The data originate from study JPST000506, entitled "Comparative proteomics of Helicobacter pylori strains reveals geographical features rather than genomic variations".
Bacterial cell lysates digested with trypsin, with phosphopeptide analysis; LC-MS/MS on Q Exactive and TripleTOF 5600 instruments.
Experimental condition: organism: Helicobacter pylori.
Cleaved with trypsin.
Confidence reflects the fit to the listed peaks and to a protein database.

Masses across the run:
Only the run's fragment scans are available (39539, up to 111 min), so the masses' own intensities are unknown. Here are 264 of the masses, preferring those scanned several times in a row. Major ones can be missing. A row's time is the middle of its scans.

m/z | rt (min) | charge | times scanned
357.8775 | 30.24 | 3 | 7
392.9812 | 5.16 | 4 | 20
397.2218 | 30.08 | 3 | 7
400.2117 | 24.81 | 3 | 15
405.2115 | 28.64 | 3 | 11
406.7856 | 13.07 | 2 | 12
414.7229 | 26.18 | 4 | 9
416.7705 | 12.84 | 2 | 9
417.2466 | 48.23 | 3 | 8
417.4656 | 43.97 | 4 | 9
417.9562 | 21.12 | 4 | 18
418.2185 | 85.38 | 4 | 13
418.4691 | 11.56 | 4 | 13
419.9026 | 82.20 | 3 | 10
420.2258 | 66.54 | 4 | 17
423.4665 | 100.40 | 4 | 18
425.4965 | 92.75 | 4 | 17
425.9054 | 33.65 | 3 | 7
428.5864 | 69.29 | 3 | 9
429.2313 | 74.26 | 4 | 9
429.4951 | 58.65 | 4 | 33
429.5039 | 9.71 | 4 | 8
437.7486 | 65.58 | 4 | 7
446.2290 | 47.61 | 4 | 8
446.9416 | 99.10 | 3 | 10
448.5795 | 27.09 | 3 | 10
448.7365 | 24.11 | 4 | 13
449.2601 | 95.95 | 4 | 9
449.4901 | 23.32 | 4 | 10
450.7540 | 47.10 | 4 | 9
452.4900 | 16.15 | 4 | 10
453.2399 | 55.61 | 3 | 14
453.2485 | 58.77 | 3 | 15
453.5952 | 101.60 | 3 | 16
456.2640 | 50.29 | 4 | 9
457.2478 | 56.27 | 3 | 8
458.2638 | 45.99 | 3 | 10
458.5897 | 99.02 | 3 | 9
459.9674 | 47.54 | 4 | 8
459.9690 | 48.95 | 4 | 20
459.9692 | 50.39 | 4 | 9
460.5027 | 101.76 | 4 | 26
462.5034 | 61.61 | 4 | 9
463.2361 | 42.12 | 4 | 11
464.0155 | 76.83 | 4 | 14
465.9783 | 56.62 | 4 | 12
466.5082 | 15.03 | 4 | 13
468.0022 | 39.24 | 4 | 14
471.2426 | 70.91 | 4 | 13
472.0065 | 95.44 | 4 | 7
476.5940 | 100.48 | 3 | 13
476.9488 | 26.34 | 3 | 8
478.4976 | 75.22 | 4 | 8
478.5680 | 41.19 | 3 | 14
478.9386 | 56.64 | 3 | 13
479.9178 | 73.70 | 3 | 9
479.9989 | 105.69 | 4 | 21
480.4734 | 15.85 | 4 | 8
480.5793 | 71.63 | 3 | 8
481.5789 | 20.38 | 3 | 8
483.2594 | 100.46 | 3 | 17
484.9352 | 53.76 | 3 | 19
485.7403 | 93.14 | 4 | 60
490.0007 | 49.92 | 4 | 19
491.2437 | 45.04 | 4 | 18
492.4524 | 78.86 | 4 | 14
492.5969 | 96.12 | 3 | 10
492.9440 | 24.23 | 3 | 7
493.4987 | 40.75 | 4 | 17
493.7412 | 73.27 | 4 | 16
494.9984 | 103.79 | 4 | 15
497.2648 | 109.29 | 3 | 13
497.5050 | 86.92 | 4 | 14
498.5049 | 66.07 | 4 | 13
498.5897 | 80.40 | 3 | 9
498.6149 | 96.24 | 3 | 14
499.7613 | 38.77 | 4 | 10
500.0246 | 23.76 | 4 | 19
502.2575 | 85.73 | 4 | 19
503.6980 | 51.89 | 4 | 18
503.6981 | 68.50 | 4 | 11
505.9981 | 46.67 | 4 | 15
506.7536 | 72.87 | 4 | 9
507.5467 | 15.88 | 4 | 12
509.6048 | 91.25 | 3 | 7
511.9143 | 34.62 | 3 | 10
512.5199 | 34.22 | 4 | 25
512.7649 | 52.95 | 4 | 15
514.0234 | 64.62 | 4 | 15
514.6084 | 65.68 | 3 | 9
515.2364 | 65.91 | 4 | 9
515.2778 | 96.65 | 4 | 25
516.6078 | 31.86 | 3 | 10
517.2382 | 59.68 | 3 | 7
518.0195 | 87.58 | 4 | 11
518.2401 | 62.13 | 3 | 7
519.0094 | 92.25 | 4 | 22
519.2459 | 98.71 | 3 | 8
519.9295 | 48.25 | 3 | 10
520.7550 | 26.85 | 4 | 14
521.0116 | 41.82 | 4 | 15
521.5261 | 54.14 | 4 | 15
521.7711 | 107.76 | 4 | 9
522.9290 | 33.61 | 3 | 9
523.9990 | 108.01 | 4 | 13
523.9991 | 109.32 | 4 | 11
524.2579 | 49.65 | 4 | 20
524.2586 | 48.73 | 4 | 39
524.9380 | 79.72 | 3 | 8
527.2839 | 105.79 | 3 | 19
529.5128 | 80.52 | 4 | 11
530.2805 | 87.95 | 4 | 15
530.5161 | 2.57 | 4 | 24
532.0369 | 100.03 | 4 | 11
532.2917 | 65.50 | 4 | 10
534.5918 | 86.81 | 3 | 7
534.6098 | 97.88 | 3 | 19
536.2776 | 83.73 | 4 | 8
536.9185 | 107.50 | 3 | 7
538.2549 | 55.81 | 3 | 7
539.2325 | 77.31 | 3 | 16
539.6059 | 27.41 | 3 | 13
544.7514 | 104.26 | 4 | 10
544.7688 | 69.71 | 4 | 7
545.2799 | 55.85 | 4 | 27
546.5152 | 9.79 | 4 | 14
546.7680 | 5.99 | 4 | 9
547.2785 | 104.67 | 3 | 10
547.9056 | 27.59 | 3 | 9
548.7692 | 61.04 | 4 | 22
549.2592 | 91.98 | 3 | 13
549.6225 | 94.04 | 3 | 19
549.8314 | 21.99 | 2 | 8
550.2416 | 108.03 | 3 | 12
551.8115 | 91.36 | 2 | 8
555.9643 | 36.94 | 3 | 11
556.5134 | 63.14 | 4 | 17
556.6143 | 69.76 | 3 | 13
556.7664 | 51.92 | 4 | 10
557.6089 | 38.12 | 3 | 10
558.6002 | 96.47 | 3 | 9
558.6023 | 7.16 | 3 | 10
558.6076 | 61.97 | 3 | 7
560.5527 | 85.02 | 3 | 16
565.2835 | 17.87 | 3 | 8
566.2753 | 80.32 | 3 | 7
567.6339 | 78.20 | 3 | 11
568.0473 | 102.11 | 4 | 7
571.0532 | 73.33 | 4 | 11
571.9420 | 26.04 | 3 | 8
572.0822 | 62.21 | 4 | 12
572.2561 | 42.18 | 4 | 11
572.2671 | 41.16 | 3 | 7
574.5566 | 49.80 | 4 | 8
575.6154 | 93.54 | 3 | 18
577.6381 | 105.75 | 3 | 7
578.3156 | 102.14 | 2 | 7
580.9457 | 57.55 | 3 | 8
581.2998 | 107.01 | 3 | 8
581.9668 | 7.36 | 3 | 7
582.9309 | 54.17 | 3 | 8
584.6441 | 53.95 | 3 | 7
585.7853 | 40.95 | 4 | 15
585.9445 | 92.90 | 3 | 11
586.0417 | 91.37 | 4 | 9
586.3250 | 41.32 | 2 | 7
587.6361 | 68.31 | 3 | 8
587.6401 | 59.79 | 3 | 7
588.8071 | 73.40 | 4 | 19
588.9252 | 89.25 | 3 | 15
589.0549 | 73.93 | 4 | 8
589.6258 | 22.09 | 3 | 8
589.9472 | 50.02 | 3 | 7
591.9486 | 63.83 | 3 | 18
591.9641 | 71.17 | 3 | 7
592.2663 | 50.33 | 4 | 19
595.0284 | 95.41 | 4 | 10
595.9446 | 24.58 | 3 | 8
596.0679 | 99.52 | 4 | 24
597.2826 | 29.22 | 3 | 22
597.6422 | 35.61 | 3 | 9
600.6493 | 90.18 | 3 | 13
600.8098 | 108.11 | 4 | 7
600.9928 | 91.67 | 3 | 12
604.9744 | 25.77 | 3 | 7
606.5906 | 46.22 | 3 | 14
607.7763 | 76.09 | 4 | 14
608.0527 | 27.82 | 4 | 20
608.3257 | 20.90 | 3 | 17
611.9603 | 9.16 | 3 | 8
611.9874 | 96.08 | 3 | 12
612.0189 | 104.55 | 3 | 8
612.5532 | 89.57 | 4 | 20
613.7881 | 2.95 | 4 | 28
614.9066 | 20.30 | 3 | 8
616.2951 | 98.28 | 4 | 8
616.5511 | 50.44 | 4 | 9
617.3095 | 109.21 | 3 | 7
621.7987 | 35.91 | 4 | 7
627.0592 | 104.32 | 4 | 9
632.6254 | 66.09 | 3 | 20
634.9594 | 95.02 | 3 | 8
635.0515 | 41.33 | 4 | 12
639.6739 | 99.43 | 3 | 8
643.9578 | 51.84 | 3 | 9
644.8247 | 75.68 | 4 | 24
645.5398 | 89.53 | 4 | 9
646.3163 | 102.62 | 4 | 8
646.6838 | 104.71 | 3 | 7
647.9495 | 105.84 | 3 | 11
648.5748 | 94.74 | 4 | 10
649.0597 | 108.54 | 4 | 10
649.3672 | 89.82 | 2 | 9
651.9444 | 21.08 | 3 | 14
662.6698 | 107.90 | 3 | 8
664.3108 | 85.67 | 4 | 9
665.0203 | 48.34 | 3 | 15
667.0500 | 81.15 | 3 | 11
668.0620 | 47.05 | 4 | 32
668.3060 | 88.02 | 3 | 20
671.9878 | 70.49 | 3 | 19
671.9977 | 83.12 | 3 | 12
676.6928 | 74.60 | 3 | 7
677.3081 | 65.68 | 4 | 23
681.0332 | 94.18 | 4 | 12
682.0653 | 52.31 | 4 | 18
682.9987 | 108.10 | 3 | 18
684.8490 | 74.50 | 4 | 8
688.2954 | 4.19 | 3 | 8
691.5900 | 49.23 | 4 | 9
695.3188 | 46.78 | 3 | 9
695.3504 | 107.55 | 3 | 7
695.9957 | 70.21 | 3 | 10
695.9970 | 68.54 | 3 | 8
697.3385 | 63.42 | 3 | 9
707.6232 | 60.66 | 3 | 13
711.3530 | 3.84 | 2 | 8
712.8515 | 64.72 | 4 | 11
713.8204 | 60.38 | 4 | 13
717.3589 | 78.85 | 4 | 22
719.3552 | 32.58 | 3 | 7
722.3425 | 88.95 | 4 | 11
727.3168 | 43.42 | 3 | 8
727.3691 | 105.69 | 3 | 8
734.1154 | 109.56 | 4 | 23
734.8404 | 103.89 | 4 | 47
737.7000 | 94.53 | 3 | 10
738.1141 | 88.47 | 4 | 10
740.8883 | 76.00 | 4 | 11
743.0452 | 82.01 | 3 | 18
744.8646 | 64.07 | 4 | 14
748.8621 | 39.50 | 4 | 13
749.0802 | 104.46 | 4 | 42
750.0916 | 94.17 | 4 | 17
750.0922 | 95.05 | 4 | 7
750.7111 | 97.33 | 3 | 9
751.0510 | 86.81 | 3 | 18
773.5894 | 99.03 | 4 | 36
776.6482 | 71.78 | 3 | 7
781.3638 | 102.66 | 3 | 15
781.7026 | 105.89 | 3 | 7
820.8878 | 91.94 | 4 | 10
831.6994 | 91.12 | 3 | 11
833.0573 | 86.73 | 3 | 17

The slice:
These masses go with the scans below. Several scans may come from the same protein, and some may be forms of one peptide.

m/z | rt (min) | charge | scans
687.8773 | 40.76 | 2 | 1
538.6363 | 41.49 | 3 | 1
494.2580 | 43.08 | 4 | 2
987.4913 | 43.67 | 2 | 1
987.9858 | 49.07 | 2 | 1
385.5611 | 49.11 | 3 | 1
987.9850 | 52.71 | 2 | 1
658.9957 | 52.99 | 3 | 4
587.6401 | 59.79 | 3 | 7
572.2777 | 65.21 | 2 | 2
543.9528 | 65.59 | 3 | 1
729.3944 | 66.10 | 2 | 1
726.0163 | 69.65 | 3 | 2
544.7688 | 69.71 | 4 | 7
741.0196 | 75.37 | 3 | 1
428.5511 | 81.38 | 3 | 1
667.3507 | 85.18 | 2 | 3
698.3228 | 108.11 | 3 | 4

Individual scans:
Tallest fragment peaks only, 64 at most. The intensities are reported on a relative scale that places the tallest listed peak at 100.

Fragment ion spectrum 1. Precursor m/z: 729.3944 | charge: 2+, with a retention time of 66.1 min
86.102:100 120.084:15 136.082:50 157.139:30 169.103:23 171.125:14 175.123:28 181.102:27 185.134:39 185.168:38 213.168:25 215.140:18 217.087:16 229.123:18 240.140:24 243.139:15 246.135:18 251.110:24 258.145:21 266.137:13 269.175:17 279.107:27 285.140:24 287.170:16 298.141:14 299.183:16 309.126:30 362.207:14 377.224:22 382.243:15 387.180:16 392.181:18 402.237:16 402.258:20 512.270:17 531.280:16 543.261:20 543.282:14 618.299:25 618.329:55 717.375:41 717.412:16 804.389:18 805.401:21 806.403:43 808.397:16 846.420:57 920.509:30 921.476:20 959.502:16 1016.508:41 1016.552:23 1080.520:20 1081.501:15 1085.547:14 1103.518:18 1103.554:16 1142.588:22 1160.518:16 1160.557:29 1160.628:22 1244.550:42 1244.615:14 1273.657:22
Peak assignments: y7+ 846.420; y5+ 618.329; y6+ 717.375; b2+ 185.134; y11+ 1160.557; y1+ 175.123; y9+ 1016.552; y12+ 1273.657; y11-H2O+ 1142.588; internal LGS 258.145; internal SGLE 387.180; y10+ 1103.554; y3+ 402.237; y4+ 531.280; y8+ 959.502; y10-H2O++ 543.282; y10-H2O+ 1085.547
First choice: IALGSGLEVSEINR
Estimated probability: 0.99
Close rivals: none in contention

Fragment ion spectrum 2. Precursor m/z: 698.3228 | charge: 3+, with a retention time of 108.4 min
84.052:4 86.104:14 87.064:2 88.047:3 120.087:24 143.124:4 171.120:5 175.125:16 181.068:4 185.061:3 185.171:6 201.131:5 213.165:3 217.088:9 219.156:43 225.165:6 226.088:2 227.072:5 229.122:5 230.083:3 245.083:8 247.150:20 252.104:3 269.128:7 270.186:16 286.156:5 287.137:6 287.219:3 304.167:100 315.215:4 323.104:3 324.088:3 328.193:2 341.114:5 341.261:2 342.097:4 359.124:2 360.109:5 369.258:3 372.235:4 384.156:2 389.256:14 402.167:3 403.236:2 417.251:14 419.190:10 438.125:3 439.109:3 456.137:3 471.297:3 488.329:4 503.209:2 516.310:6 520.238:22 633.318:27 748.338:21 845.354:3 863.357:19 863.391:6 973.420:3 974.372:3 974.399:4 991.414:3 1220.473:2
Peak assignments: b3+ 304.167; a2+ 219.156; y5+ 633.318; y4+ 520.238; y6+ 748.338; b2+ 247.150; internal VGL 270.186; y1+ 175.125; b4+ 417.251; a4+ 389.256; y3+ 419.190; y7+ 863.391; b5+ 516.310; y2-NH3+ 287.137; b3-H2O+ 286.156; internal EDN-H2O 341.114; internal ID 229.122; internal DED 360.109; y8-NH3+ 974.399; a5+ 488.329; internal DED-H2O 342.097; y7-H2O+ 845.354; y8+ 991.414; y3-NH3+ 402.167; y4-NH3++ 252.104; y17++ 973.420; y4-NH3+ 503.209; internal VID 328.193; internal EDN 359.124; y10+ 1220.473
First choice: FVGLVIDEDNQDDLTDER
Estimated probability: 0.99
Close rivals: none in contention

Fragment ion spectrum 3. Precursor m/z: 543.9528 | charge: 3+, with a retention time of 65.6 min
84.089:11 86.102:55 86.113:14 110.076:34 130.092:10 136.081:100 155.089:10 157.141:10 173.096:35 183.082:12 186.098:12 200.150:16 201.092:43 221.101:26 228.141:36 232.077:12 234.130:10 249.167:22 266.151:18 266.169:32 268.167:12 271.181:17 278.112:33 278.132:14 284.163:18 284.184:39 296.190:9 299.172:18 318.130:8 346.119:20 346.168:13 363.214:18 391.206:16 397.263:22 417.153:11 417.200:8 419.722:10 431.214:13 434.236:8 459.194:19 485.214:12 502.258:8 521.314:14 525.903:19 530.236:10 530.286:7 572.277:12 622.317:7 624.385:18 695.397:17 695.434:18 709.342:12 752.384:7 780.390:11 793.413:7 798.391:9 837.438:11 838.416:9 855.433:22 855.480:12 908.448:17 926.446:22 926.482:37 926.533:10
Peak assignments: b2+ 201.092; y8+ 926.482; a2+ 173.096; internal YGG 278.112; y3+ 397.263; y7+ 855.433; internal C[Carbamidomethyl]AN 346.119; y2+ 284.163; internal ANL 299.172; y5+ 624.385; y6+ 695.434; b2-H2O+ 183.082; internal AC[Carbamidomethyl]AN 417.153; y7-NH3++ 419.722; y7-NH3+ 838.416
First choice: EALYGGIAC[Carbamidomethyl]ANLLHK
Estimated probability: 0.99
Close rivals: none in contention

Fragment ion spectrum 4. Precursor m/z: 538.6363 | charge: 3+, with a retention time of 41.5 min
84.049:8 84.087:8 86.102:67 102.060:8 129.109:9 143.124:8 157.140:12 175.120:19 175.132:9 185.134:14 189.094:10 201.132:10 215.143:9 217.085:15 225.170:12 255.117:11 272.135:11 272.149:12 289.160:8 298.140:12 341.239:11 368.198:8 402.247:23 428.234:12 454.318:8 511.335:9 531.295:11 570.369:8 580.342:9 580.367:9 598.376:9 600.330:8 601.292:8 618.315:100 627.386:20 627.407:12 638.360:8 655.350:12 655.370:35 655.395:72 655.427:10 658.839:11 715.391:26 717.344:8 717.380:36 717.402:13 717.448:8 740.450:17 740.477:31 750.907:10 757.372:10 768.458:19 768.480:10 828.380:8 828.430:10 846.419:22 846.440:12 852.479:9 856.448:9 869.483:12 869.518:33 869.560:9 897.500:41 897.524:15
Against scan 1, this peptide measures about 156.11 Da heavier. The peaks in common include scan 1's y1+, y3+, y5+, y6+ and y7+. Moved by the same mass: that scan's b2+ to 341.239 (b3+ here).
Peak assignments: y5+ 618.315; b7+ 655.395; y6+ 717.380; a9+ 869.518; a8+ 740.477; y3+ 402.247; y1+ 175.120; b9+ 897.524; a7+ 627.407; y7+ 846.440; b3+ 341.239; y2-NH3+ 272.135; y4+ 531.295; b8+ 768.480; y7-H2O+ 828.430; b6-H2O+ 580.367; b6+ 598.376; b5+ 511.335; b7-NH3+ 638.360; y5-H2O+ 600.330; b4+ 454.318; y2+ 289.160; y5-NH3+ 601.292
First choice: RIALGSGLEVSEINR
Estimated probability: 0.99
Close rivals: none in contention

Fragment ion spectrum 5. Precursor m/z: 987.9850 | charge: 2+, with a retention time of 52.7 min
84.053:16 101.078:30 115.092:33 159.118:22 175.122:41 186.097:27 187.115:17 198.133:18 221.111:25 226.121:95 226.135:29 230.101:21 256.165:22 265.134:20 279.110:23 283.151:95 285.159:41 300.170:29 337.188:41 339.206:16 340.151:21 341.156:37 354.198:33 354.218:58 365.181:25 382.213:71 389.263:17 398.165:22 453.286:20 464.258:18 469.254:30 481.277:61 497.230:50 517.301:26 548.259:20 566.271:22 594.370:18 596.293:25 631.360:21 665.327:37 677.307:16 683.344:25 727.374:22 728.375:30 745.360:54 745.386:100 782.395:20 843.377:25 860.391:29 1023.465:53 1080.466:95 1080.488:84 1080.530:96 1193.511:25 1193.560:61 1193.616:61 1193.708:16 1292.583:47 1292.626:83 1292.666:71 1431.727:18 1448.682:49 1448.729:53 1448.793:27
Peak assignments: y6+ 745.386; y9+ 1080.488; internal PQGV 382.213; y11+ 1292.666; y10+ 1193.616; internal PQGVV 481.277; y8+ 1023.465; y13+ 1448.729; y1+ 175.122; internal QGV 285.159; b7-H2O+ 665.327; y6-NH3+ 728.375; y7+ 860.391; y4+ 517.301; b7+ 683.344; y7-NH3+ 843.377; a2+ 159.118; internal DPQG 398.165; internal GVV 256.165; b6-H2O+ 566.271; y6-H2O+ 727.374; y5+ 631.360; b8+ 782.395; y13-NH3+ 1431.727; b2+ 187.115; y3+ 389.263
First choice: SVDPQGVVIGYN[Deamidated]NNQTLR
Estimated probability: 0.90
Close rivals: none in contention

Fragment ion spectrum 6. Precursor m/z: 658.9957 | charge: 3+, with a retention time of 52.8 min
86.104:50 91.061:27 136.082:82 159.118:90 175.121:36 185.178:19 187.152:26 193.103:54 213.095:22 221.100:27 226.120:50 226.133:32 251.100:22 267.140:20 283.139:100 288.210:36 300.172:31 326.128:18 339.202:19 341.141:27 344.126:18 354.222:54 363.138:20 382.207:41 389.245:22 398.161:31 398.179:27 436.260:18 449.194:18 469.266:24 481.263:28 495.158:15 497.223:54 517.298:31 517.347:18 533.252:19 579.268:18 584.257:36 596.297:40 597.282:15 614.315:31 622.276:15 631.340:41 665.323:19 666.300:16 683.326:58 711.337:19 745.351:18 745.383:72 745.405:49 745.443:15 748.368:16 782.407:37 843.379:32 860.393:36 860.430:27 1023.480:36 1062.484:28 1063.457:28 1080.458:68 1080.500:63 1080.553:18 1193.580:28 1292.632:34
The same neutral mass as scan 5, at another charge and at about the same time. Recurring here: scan 5's b8+, y1+, y4+, y8+ and y9+.
Peak assignments: internal PQG 283.139; a2+ 159.118; y9+ 1080.500; b7+ 683.326; y6+ 745.405; internal PQGV 382.207; y5+ 631.340; b8+ 782.407; y1+ 175.121; y2+ 288.210; b6+ 584.257; y8+ 1023.480; y11+ 1292.632; y7-NH3+ 843.379; internal DPQG 398.161; y4+ 517.298; y5-NH3+ 614.315; y9-NH3+ 1063.457; y9-H2O+ 1062.484; y10+ 1193.580; internal DPQ 341.141; y7+ 860.430; y3+ 389.245; b7-H2O+ 665.323; internal IGYN[Deamidated] 449.194; b7-NH3+ 666.300; y10++ 597.282
First choice: SVDPQGVVIGYN[Deamidated]NNQTLR
Estimated probability: 0.95
Close rivals: SVDPQGVVIGYNN[Deamidated]NQTLR 0.05
The site of the modification is ambiguous.

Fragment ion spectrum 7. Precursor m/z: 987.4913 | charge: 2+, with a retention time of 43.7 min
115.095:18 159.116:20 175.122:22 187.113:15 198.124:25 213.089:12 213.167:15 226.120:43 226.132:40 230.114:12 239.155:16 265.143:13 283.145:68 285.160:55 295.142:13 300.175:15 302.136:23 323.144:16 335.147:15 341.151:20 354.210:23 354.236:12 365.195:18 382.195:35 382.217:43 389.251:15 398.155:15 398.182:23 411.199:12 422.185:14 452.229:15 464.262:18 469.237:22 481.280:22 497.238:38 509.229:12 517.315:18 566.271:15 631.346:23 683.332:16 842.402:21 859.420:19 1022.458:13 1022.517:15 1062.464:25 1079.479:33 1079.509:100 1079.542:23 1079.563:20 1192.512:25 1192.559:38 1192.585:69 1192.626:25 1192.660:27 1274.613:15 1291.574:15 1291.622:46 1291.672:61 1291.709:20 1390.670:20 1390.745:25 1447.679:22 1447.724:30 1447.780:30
Relative to scan 5, this peptide measures about 0.99 Da lighter. Shared peaks include that scan's b2+, b7+, y1+ and y5+. Moved by the same mass: that scan's y7+ to 859.420, y9+ to 1079.509, y10+ to 1192.626, y11+ to 1291.672.
Peak assignments: y9+ 1079.509; internal PQG 283.145; y11+ 1291.672; internal QGV 285.160; y13+ 1447.780; y9-NH3+ 1062.464; y10+ 1192.626; y12+ 1390.745; b3+ 302.136; y5+ 631.346; y1+ 175.122; internal PQGVV 481.280; y7-NH3+ 842.402; a2+ 159.116; internal DPQ 341.151; y7+ 859.420; y4+ 517.315; b7+ 683.332; y3+ 389.251; b6-H2O+ 566.271; b2+ 187.113; y8+ 1022.517; y11-NH3+ 1274.613; b5-H2O+ 509.229
First choice: SVDPQGVVIGYNNNQTLR
Estimated probability: 0.99
Close rivals: none in contention

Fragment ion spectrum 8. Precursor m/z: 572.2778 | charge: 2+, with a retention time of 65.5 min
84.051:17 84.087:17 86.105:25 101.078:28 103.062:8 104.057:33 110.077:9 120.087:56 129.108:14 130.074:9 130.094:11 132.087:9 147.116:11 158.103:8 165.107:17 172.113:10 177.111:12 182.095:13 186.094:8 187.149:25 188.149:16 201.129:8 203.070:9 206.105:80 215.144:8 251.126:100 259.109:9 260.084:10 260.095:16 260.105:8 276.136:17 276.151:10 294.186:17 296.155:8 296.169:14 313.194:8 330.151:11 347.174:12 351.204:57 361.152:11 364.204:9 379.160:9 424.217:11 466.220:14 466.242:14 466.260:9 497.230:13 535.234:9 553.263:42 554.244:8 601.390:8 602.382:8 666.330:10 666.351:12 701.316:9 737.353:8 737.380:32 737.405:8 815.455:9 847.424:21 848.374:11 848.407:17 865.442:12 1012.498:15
Peak assignments: a2+ 251.126; y3+ 351.204; y5+ 553.263; y7+ 737.380; y8-H2O+ 847.424; y8-NH3+ 848.407; y2+ 294.186; y9+ 1012.498; y4+ 466.220; y6+ 666.351; y8+ 865.442; internal FQA 347.174; y1+ 147.116; y8-H2O++ 424.217; internal SDG 260.084; y5-H2O+ 535.234
First choice: MFQALSDGFK
Estimated probability: 0.99
Close rivals: none in contention

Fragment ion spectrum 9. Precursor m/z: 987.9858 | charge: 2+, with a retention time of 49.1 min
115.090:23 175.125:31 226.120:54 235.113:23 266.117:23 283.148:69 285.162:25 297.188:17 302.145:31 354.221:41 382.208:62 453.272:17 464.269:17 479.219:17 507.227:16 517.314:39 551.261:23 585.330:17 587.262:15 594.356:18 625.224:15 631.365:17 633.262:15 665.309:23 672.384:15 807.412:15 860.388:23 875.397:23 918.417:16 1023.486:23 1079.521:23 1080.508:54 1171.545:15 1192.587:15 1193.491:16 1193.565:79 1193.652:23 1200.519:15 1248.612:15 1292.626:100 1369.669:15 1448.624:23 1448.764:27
Peak assignments: y11+ 1292.626; y10+ 1193.565; internal PQGV 382.208; y9+ 1080.508; y4+ 517.314; y1+ 175.125; b3+ 302.145; y13+ 1448.764; internal QGV 285.162; b7-H2O+ 665.309; y7+ 860.388; y8+ 1023.486; internal PQGVVI 594.356; y5+ 631.365
First choice: SVDPQGVVIGYNN[Deamidated]NQTLR
Estimated probability: 0.45
Close rivals: SVDPQGVVIGYNNN[Deamidated]QTLR 0.35; SVDPQGVVIGYN[Deamidated]NNQTLR 0.15
The site of the modification is ambiguous.

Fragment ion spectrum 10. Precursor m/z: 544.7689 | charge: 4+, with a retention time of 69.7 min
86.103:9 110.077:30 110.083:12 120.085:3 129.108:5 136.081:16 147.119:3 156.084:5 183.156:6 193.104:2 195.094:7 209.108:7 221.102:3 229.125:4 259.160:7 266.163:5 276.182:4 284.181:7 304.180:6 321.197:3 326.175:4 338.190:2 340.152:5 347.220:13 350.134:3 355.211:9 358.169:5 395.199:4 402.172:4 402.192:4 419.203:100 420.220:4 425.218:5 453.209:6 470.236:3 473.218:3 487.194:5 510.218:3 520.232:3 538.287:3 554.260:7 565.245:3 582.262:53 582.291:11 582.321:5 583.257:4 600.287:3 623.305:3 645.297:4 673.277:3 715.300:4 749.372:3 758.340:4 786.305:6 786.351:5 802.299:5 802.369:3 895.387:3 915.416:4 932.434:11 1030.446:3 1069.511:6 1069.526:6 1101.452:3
Peak assignments: b3+ 419.203; b4+ 582.262; y8+ 932.434; y3+ 355.211; b9++ 554.260; y2+ 284.181; b2+ 304.180; y4-NH3+ 453.209; y9+ 1069.511; a1+ 129.108; y2-H2O+ 266.163; internal HGYE 487.194; b5++ 340.152; internal PID 326.175; b3-NH3+ 402.172; a2+ 276.182; internal SLHG 395.199; b4+ isotope 583.257; y8-NH3+ 915.416; y13++ 749.372; internal GYE 350.134; y1+ 147.119; y4+ 470.236; b4-NH3+ 565.245; y3-NH3+ 338.190
First choice: RFDYPIDSLHGYEIDAHK
Estimated probability: 0.99
Close rivals: none in contention

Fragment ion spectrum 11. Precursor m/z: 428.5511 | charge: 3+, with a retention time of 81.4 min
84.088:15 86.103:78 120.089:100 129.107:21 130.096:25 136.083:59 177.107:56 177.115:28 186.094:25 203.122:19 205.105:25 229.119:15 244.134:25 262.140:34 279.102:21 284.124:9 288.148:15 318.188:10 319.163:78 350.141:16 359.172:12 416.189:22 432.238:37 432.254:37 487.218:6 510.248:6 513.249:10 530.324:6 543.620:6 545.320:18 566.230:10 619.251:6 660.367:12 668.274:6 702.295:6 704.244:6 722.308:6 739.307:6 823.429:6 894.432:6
Peak assignments: y3+ 319.163; a2+ 177.107; y4+ 432.238; y2+ 262.140; b2+ 205.105; y2-H2O+ 244.134; y5+ 545.320; internal AYD 350.141; y6+ 660.367; b7+ 739.307; y7+ 823.429; y8+ 894.432
First choice: GFGQAYDILGDK
Estimated probability: 0.99
Close rivals: none in contention

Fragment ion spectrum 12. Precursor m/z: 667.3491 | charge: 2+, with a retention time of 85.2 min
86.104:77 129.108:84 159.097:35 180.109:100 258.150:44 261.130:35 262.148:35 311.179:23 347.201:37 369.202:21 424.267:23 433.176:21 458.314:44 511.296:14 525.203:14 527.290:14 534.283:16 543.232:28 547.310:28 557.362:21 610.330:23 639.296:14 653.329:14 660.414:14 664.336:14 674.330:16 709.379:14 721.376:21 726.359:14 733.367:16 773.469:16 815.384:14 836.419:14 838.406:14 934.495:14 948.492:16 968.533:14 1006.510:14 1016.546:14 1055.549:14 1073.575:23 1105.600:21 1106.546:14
Peak assignments: y2-H2O+ 258.150; y3+ 347.201; b2+ 261.130; b6-H2O+ 543.232; y5+ 547.310; b7-CH4SO+ 610.330; y11+ 1073.575; b7+ 674.330; y7+ 773.469; y6+ 660.414; y10+ 1016.546; y11-H2O+ 1055.549
First choice: LM[Oxidation]GAGDIISLAEK
Estimated probability: 0.99
Close rivals: none in contention

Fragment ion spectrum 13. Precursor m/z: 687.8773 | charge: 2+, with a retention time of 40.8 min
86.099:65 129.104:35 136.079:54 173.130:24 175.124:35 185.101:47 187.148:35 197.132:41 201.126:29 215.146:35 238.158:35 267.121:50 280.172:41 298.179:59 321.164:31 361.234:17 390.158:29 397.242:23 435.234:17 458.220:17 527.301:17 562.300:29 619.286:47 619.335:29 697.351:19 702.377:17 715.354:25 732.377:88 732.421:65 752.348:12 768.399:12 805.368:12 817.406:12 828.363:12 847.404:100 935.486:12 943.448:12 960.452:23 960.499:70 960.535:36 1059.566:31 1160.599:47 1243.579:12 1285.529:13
Peak assignments: y8+ 847.404; y9+ 960.499; immonium L/I 86.099; y7+ 732.421; b3-H2O+ 298.179; y11+ 1160.599; b2-H2O+ 197.132; y1+ 175.124; a2+ 187.148; b2+ 215.146; y10+ 1059.566; internal TV 201.126; y5+ 562.300; y6+ 619.335; y7-NH3+ 715.354; internal TV-CO 173.130; b4-H2O+ 397.242; y3+ 361.234; y4-NH3+ 458.220; y9-NH3+ 943.448
First choice: ITTVIDIGSNSVR
Estimated probability: 0.99
Close rivals: none in contention

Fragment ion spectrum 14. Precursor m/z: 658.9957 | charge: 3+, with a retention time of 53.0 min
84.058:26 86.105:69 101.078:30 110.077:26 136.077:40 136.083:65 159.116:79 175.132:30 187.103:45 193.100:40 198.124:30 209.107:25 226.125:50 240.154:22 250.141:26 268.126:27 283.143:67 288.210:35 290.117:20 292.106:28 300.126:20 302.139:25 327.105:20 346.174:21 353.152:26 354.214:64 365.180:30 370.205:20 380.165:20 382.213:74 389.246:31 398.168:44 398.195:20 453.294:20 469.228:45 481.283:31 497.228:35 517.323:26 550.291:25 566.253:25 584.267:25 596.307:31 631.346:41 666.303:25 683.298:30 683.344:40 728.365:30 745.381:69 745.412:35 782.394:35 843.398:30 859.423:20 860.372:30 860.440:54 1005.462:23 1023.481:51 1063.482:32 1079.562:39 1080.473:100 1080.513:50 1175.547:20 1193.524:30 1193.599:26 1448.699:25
The same precursor as scan 6 and at about the same time. Recurring here: scan 6's b8+, y2+, y3+, y5+, y7+, y8+, y9+ and y10+.
Peak assignments: a2+ 159.116; internal PQGV 382.213; y6+ 745.381; internal PQG 283.143; y7+ 860.440; y8+ 1023.481; y9+ 1080.513; b2+ 187.103; internal DPQG 398.168; y5+ 631.346; immonium Y 136.077; b7+ 683.344; y2+ 288.210; b8+ 782.394; y9-NH3+ 1063.482; y3+ 389.246; internal PQGVV 481.283; y7-NH3+ 843.398; y6-NH3+ 728.365; y10+ 1193.599; y4+ 517.323; b3+ 302.139; b7-NH3+ 666.303; b6-H2O+ 566.253; b6+ 584.267; y13+ 1448.699; y8-H2O+ 1005.462; y10-H2O+ 1175.547
First choice: SVDPQGVVIGYN[Deamidated]NNQTLR
Estimated probability: 0.95
Close rivals: none in contention

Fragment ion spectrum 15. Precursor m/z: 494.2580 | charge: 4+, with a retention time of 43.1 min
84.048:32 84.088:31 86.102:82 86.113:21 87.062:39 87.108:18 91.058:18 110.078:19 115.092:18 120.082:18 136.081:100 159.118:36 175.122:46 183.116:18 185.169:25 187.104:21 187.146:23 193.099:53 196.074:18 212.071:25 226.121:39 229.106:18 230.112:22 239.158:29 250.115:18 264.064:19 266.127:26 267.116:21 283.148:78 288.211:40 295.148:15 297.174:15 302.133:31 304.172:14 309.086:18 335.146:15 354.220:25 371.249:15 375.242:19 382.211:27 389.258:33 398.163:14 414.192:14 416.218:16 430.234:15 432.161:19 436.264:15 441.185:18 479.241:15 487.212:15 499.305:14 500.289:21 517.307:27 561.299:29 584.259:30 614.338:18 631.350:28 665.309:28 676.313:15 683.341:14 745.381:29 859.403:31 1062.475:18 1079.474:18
Same neutral mass as scan 7, in a different charge state. Recurring here: that scan's b3+, b7+, y1+, y3+, y4+ and y5+.
Peak assignments: y1+ 175.122; y2+ 288.211; a2+ 159.118; y3+ 389.258; b3+ 302.133; b6+ 584.259; y6+ 745.381; y5+ 631.350; b7-H2O+ 665.309; internal PQGV 382.211; y4+ 517.307; b2+ 187.104; y4-NH3+ 500.289; y5-NH3+ 614.338; y9-NH3+ 1062.475; y7++ 430.234; y3-H2O+ 371.249; internal DPQG 398.163; y4-H2O+ 499.305; b7+ 683.341
First choice: SVDPQGVVIGYNNNQTLR
Estimated probability: 0.99
Close rivals: none in contention

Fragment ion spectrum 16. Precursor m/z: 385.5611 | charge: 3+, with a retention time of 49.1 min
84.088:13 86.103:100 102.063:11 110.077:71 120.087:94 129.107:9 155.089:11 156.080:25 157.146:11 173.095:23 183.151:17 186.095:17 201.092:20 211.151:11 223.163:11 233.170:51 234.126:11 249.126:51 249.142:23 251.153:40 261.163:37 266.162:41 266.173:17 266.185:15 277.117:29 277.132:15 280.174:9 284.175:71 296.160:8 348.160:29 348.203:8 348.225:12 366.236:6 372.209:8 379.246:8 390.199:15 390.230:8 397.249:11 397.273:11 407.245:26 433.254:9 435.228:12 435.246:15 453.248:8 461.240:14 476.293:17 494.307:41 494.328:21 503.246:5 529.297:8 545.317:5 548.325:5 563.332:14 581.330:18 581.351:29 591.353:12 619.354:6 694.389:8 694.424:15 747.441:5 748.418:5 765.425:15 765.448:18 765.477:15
Peak assignments: y2+ 284.175; a2+ 233.170; y2-H2O+ 266.162; y4+ 494.307; b2+ 261.163; y5+ 581.351; internal FEA 348.160; y7+ 765.448; y4-H2O+ 476.293; b3+ 390.199; y6+ 694.424; b4+ 461.240; y5-H2O+ 563.332; internal SPLH 435.228; y3+ 397.249; y3-H2O+ 379.246; internal PLH 348.203; y7-NH3+ 748.418; y7-H2O+ 747.441
First choice: LFEALSPLHK
Estimated probability: 0.99
Close rivals: none in contention

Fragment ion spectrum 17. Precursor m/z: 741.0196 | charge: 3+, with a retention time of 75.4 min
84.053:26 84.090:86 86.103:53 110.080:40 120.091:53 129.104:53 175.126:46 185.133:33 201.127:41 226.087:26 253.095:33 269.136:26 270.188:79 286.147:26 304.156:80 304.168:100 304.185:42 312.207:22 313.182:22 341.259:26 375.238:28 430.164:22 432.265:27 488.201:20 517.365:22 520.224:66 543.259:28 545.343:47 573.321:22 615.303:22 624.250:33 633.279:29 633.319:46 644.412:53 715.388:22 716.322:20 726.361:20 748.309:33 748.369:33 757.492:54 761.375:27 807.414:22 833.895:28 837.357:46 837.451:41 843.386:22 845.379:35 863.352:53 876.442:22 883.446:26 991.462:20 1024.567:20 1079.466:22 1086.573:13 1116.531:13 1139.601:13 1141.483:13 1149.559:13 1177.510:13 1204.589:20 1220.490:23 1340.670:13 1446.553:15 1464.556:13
Against scan 2, this peptide measures about 128.09 Da heavier. The peaks in common include that scan's y5+ and y10+. Shifted by that mass: scan 2's b2+ to 375.238 (b3+ here), b3+ to 432.265 (b4+ here), b4+ to 545.343 (b5+ here), b5+ to 644.412 (b6+ here), y7+ to 991.462 (y8+ here).
Peak assignments: internal FVG 304.168; y2+ 304.156; y4+ 520.224; b7+ 757.492; b6+ 644.412; y7+ 863.352; b5+ 545.343; y5+ 633.319; y7-H2O+ 845.379; y6+ 748.369; b3+ 375.238; b4+ 432.265; y2-H2O+ 286.147; y10+ 1220.490; y5-H2O+ 615.303; y8+ 991.462; y12-H2O+ 1446.553; b12-H2O+ 1340.670; y12+ 1464.556
First choice: KFVGLVIDEDNQDDLTDER
Estimated probability: 0.99
Close rivals: none in contention

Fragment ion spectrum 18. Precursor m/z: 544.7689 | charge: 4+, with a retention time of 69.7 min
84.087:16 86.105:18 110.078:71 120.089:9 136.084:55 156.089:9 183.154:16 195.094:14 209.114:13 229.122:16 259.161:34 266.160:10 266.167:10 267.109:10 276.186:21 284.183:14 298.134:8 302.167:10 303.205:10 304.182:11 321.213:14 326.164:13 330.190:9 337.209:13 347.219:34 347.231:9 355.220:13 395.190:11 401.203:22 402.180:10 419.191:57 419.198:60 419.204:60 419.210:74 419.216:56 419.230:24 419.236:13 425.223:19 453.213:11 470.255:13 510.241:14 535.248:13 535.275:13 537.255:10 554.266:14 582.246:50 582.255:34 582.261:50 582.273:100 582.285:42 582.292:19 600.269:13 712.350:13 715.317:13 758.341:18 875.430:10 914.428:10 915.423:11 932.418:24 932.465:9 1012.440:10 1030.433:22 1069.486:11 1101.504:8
The same precursor as scan 10 and at about the same time. Shared peaks include scan 10's b2+, b3+, b4+, b9++, y2+ and y3+.
Peak assignments: b3+ 419.204; b4+ 582.261; b3-H2O+ 401.203; a2+ 276.186; y2+ 284.183; b9++ 554.266; y3+ 355.220; y9++ 535.248; y6+ 712.350; y9+ 1069.486; y8-NH3+ 915.423; b2+ 304.182; y4-NH3+ 453.213; y7+ 875.430; y2-H2O+ 266.160; b3-NH3+ 402.180; y8-H2O+ 914.428; y8+ 932.465
First choice: RFDYPIDSLHGYEIDAHK
Estimated probability: 0.99
Close rivals: none in contention

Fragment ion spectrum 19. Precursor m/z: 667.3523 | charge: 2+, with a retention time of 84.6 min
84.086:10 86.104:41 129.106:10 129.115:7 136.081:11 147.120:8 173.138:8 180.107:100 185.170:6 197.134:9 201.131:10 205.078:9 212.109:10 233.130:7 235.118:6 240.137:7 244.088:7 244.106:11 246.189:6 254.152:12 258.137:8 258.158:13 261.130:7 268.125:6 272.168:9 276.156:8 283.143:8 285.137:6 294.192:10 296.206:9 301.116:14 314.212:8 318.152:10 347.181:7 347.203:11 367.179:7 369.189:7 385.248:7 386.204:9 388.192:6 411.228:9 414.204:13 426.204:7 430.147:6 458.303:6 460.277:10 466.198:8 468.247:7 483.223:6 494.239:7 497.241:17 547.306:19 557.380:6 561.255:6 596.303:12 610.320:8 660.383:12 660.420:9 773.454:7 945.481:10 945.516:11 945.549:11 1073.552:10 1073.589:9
The same precursor as scan 12. Recurring here: scan 12's b2+, y3+, y5+, y7+ and y11+.
Peak assignments: y5+ 547.306; b6-CH4SO+ 497.241; b3-CH4SO+ 254.152; y6+ 660.383; y3+ 347.203; y9+ 945.516; y1-H2O+ 129.106; b3+ 318.152; y4+ 460.277; y11+ 1073.589; y2-H2O+ 258.137; y2+ 276.156; b7-CH4SO+ 610.320; a2+ 233.130; b2+ 261.130; y7+ 773.454; b6+ 561.255
First choice: LM[Oxidation]GAGDIISLAEK
Estimated probability: 0.99
Close rivals: none in contention

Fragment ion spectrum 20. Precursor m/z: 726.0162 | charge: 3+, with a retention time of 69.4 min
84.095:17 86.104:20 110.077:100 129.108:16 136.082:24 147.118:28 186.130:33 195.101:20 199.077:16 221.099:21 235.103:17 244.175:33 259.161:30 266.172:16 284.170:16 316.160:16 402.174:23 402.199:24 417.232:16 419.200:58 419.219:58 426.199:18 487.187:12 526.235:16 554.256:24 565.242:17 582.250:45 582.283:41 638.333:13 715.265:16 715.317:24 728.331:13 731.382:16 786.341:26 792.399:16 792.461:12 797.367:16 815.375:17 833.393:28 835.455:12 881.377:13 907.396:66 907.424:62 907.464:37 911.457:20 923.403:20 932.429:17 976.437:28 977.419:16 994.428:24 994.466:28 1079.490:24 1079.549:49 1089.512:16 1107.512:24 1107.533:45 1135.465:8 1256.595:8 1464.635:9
The same neutral mass as scan 10, at another charge and at about the same time. Shared peaks include scan 10's b3+, b9++, y1+ and y8+.
Peak assignments: b7+ 907.424; b3+ 419.200; a9+ 1079.549; b9+ 1107.533; b4+ 582.283; y1+ 147.118; b8-H2O+ 976.437; b8+ 994.466; b9++ 554.256; b3-NH3+ 402.174; b15++ 911.457; b4-NH3+ 565.242; y8+ 932.429; b6+ 792.399; y2+ 284.170; y9-H2O++ 526.235; b9-H2O+ 1089.512; a1+ 129.108; b13++ 797.367; b8-NH3+ 977.419; internal HGYE 487.187; b12+ 1464.635
First choice: RFDYPIDSLHGYEIDAHK
Estimated probability: 0.99
Close rivals: none in contention

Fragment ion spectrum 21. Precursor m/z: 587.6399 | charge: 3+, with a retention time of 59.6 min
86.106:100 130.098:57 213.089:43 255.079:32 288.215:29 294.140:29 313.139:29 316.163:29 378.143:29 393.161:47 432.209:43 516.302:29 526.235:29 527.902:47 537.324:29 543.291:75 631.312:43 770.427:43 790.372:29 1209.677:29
Peak assignments: none
First choice: not identified

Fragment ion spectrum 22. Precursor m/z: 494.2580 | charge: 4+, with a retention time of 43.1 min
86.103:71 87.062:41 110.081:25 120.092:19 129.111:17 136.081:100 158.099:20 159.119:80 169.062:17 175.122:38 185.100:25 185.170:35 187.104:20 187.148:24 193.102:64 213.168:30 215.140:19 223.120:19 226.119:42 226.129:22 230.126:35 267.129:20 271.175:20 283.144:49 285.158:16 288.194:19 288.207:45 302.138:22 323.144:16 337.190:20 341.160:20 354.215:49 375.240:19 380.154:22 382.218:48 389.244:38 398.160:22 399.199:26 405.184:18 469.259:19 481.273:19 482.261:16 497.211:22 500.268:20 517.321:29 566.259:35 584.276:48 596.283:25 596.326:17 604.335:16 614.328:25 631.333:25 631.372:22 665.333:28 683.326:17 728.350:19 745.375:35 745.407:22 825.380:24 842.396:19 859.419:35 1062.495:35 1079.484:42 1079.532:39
Same precursor as scan 15 and at about the same time. Recurring here: that scan's b2+, b3+, b7+, y1+ and y2+.
Peak assignments: a2+ 159.119; internal PQG 283.144; internal PQGV 382.218; b6+ 584.276; y2+ 288.207; y9+ 1079.532; y1+ 175.122; y3+ 389.244; y7+ 859.419; b6-H2O+ 566.259; y9-NH3+ 1062.495; y4+ 517.321; b7-H2O+ 665.333; b4+ 399.199; y5+ 631.333; y5-NH3+ 614.328; y6+ 745.407; b3+ 302.138; y4-NH3+ 500.268; y1-NH3+ 158.099; b2+ 187.104; y2-NH3+ 271.175; y6-NH3+ 728.350; y7-NH3+ 842.396; b7+ 683.326; internal QGV 285.158
First choice: SVDPQGVVIGYNNNQTLR
Estimated probability: 0.99
Close rivals: none in contention

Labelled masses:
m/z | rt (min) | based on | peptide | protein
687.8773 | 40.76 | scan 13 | ITTVIDIGSNSVR | Guanosine polyphosphate pyrophosphohydrolase (A0A1Q9JB85)
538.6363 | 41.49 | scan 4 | RIALGSGLEVSEINR | ffh
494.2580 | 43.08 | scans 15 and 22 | SVDPQGVVIGYNNNQTLR | a variant or close relative of hugZ
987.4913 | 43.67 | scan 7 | SVDPQGVVIGYNNNQTLR | a variant or close relative of hugZ
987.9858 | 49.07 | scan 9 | SVDPQGVVIGYNN[Deamidated]NQTLR (site uncertain) | a variant or close relative of hugZ
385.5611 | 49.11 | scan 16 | LFEALSPLHK | Guanosine polyphosphate pyrophosphohydrolase (A0A1Q9JB85)
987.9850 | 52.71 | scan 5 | SVDPQGVVIGYN[Deamidated]NNQTLR | a variant or close relative of hugZ
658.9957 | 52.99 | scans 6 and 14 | SVDPQGVVIGYN[Deamidated]NNQTLR | a variant or close relative of hugZ
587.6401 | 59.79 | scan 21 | unknown | -
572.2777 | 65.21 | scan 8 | MFQALSDGFK | ffh
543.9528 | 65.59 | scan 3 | EALYGGIAC[Carbamidomethyl]ANLLHK | Guanosine polyphosphate pyrophosphohydrolase (A0A1Q9JB85)
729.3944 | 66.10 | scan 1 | IALGSGLEVSEINR | ffh
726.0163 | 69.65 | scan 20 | RFDYPIDSLHGYEIDAHK | Guanosine polyphosphate pyrophosphohydrolase (A0A1Q9JB85)
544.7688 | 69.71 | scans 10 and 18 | RFDYPIDSLHGYEIDAHK | Guanosine polyphosphate pyrophosphohydrolase (A0A1Q9JB85)
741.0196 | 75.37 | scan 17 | KFVGLVIDEDNQDDLTDER | fldA
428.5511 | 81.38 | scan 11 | GFGQAYDILGDK | hugZ
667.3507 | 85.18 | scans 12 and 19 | LM[Oxidation]GAGDIISLAEK | a variant or close relative of ffh
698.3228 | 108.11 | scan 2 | FVGLVIDEDNQDDLTDER | fldA

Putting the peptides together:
- Scans 1, 4, 8, 12 and 19: 4 peptides of Signal recognition particle protein (ffh, P56005) or of its close relatives.
- Scans 2 and 17: 2 peptides of Flavodoxin (fldA, Q9ZK53). These scans cover residues 133-151 of its 164 residues.
- Scans 3, 10, 13, 16, 18 and 20: 4 peptides of Guanosine polyphosphate pyrophosphohydrolase (BIZ48_00800, A0A1Q9JB85). These scans cover residues 4-16, 115-129, 214-231 and 335-344 of its 484 residues.
- Scans 5, 6, 7, 9, 11, 14, 15 and 22: 2 peptides of Heme oxygenase HugZ (hugZ, O25087) or of its close relatives.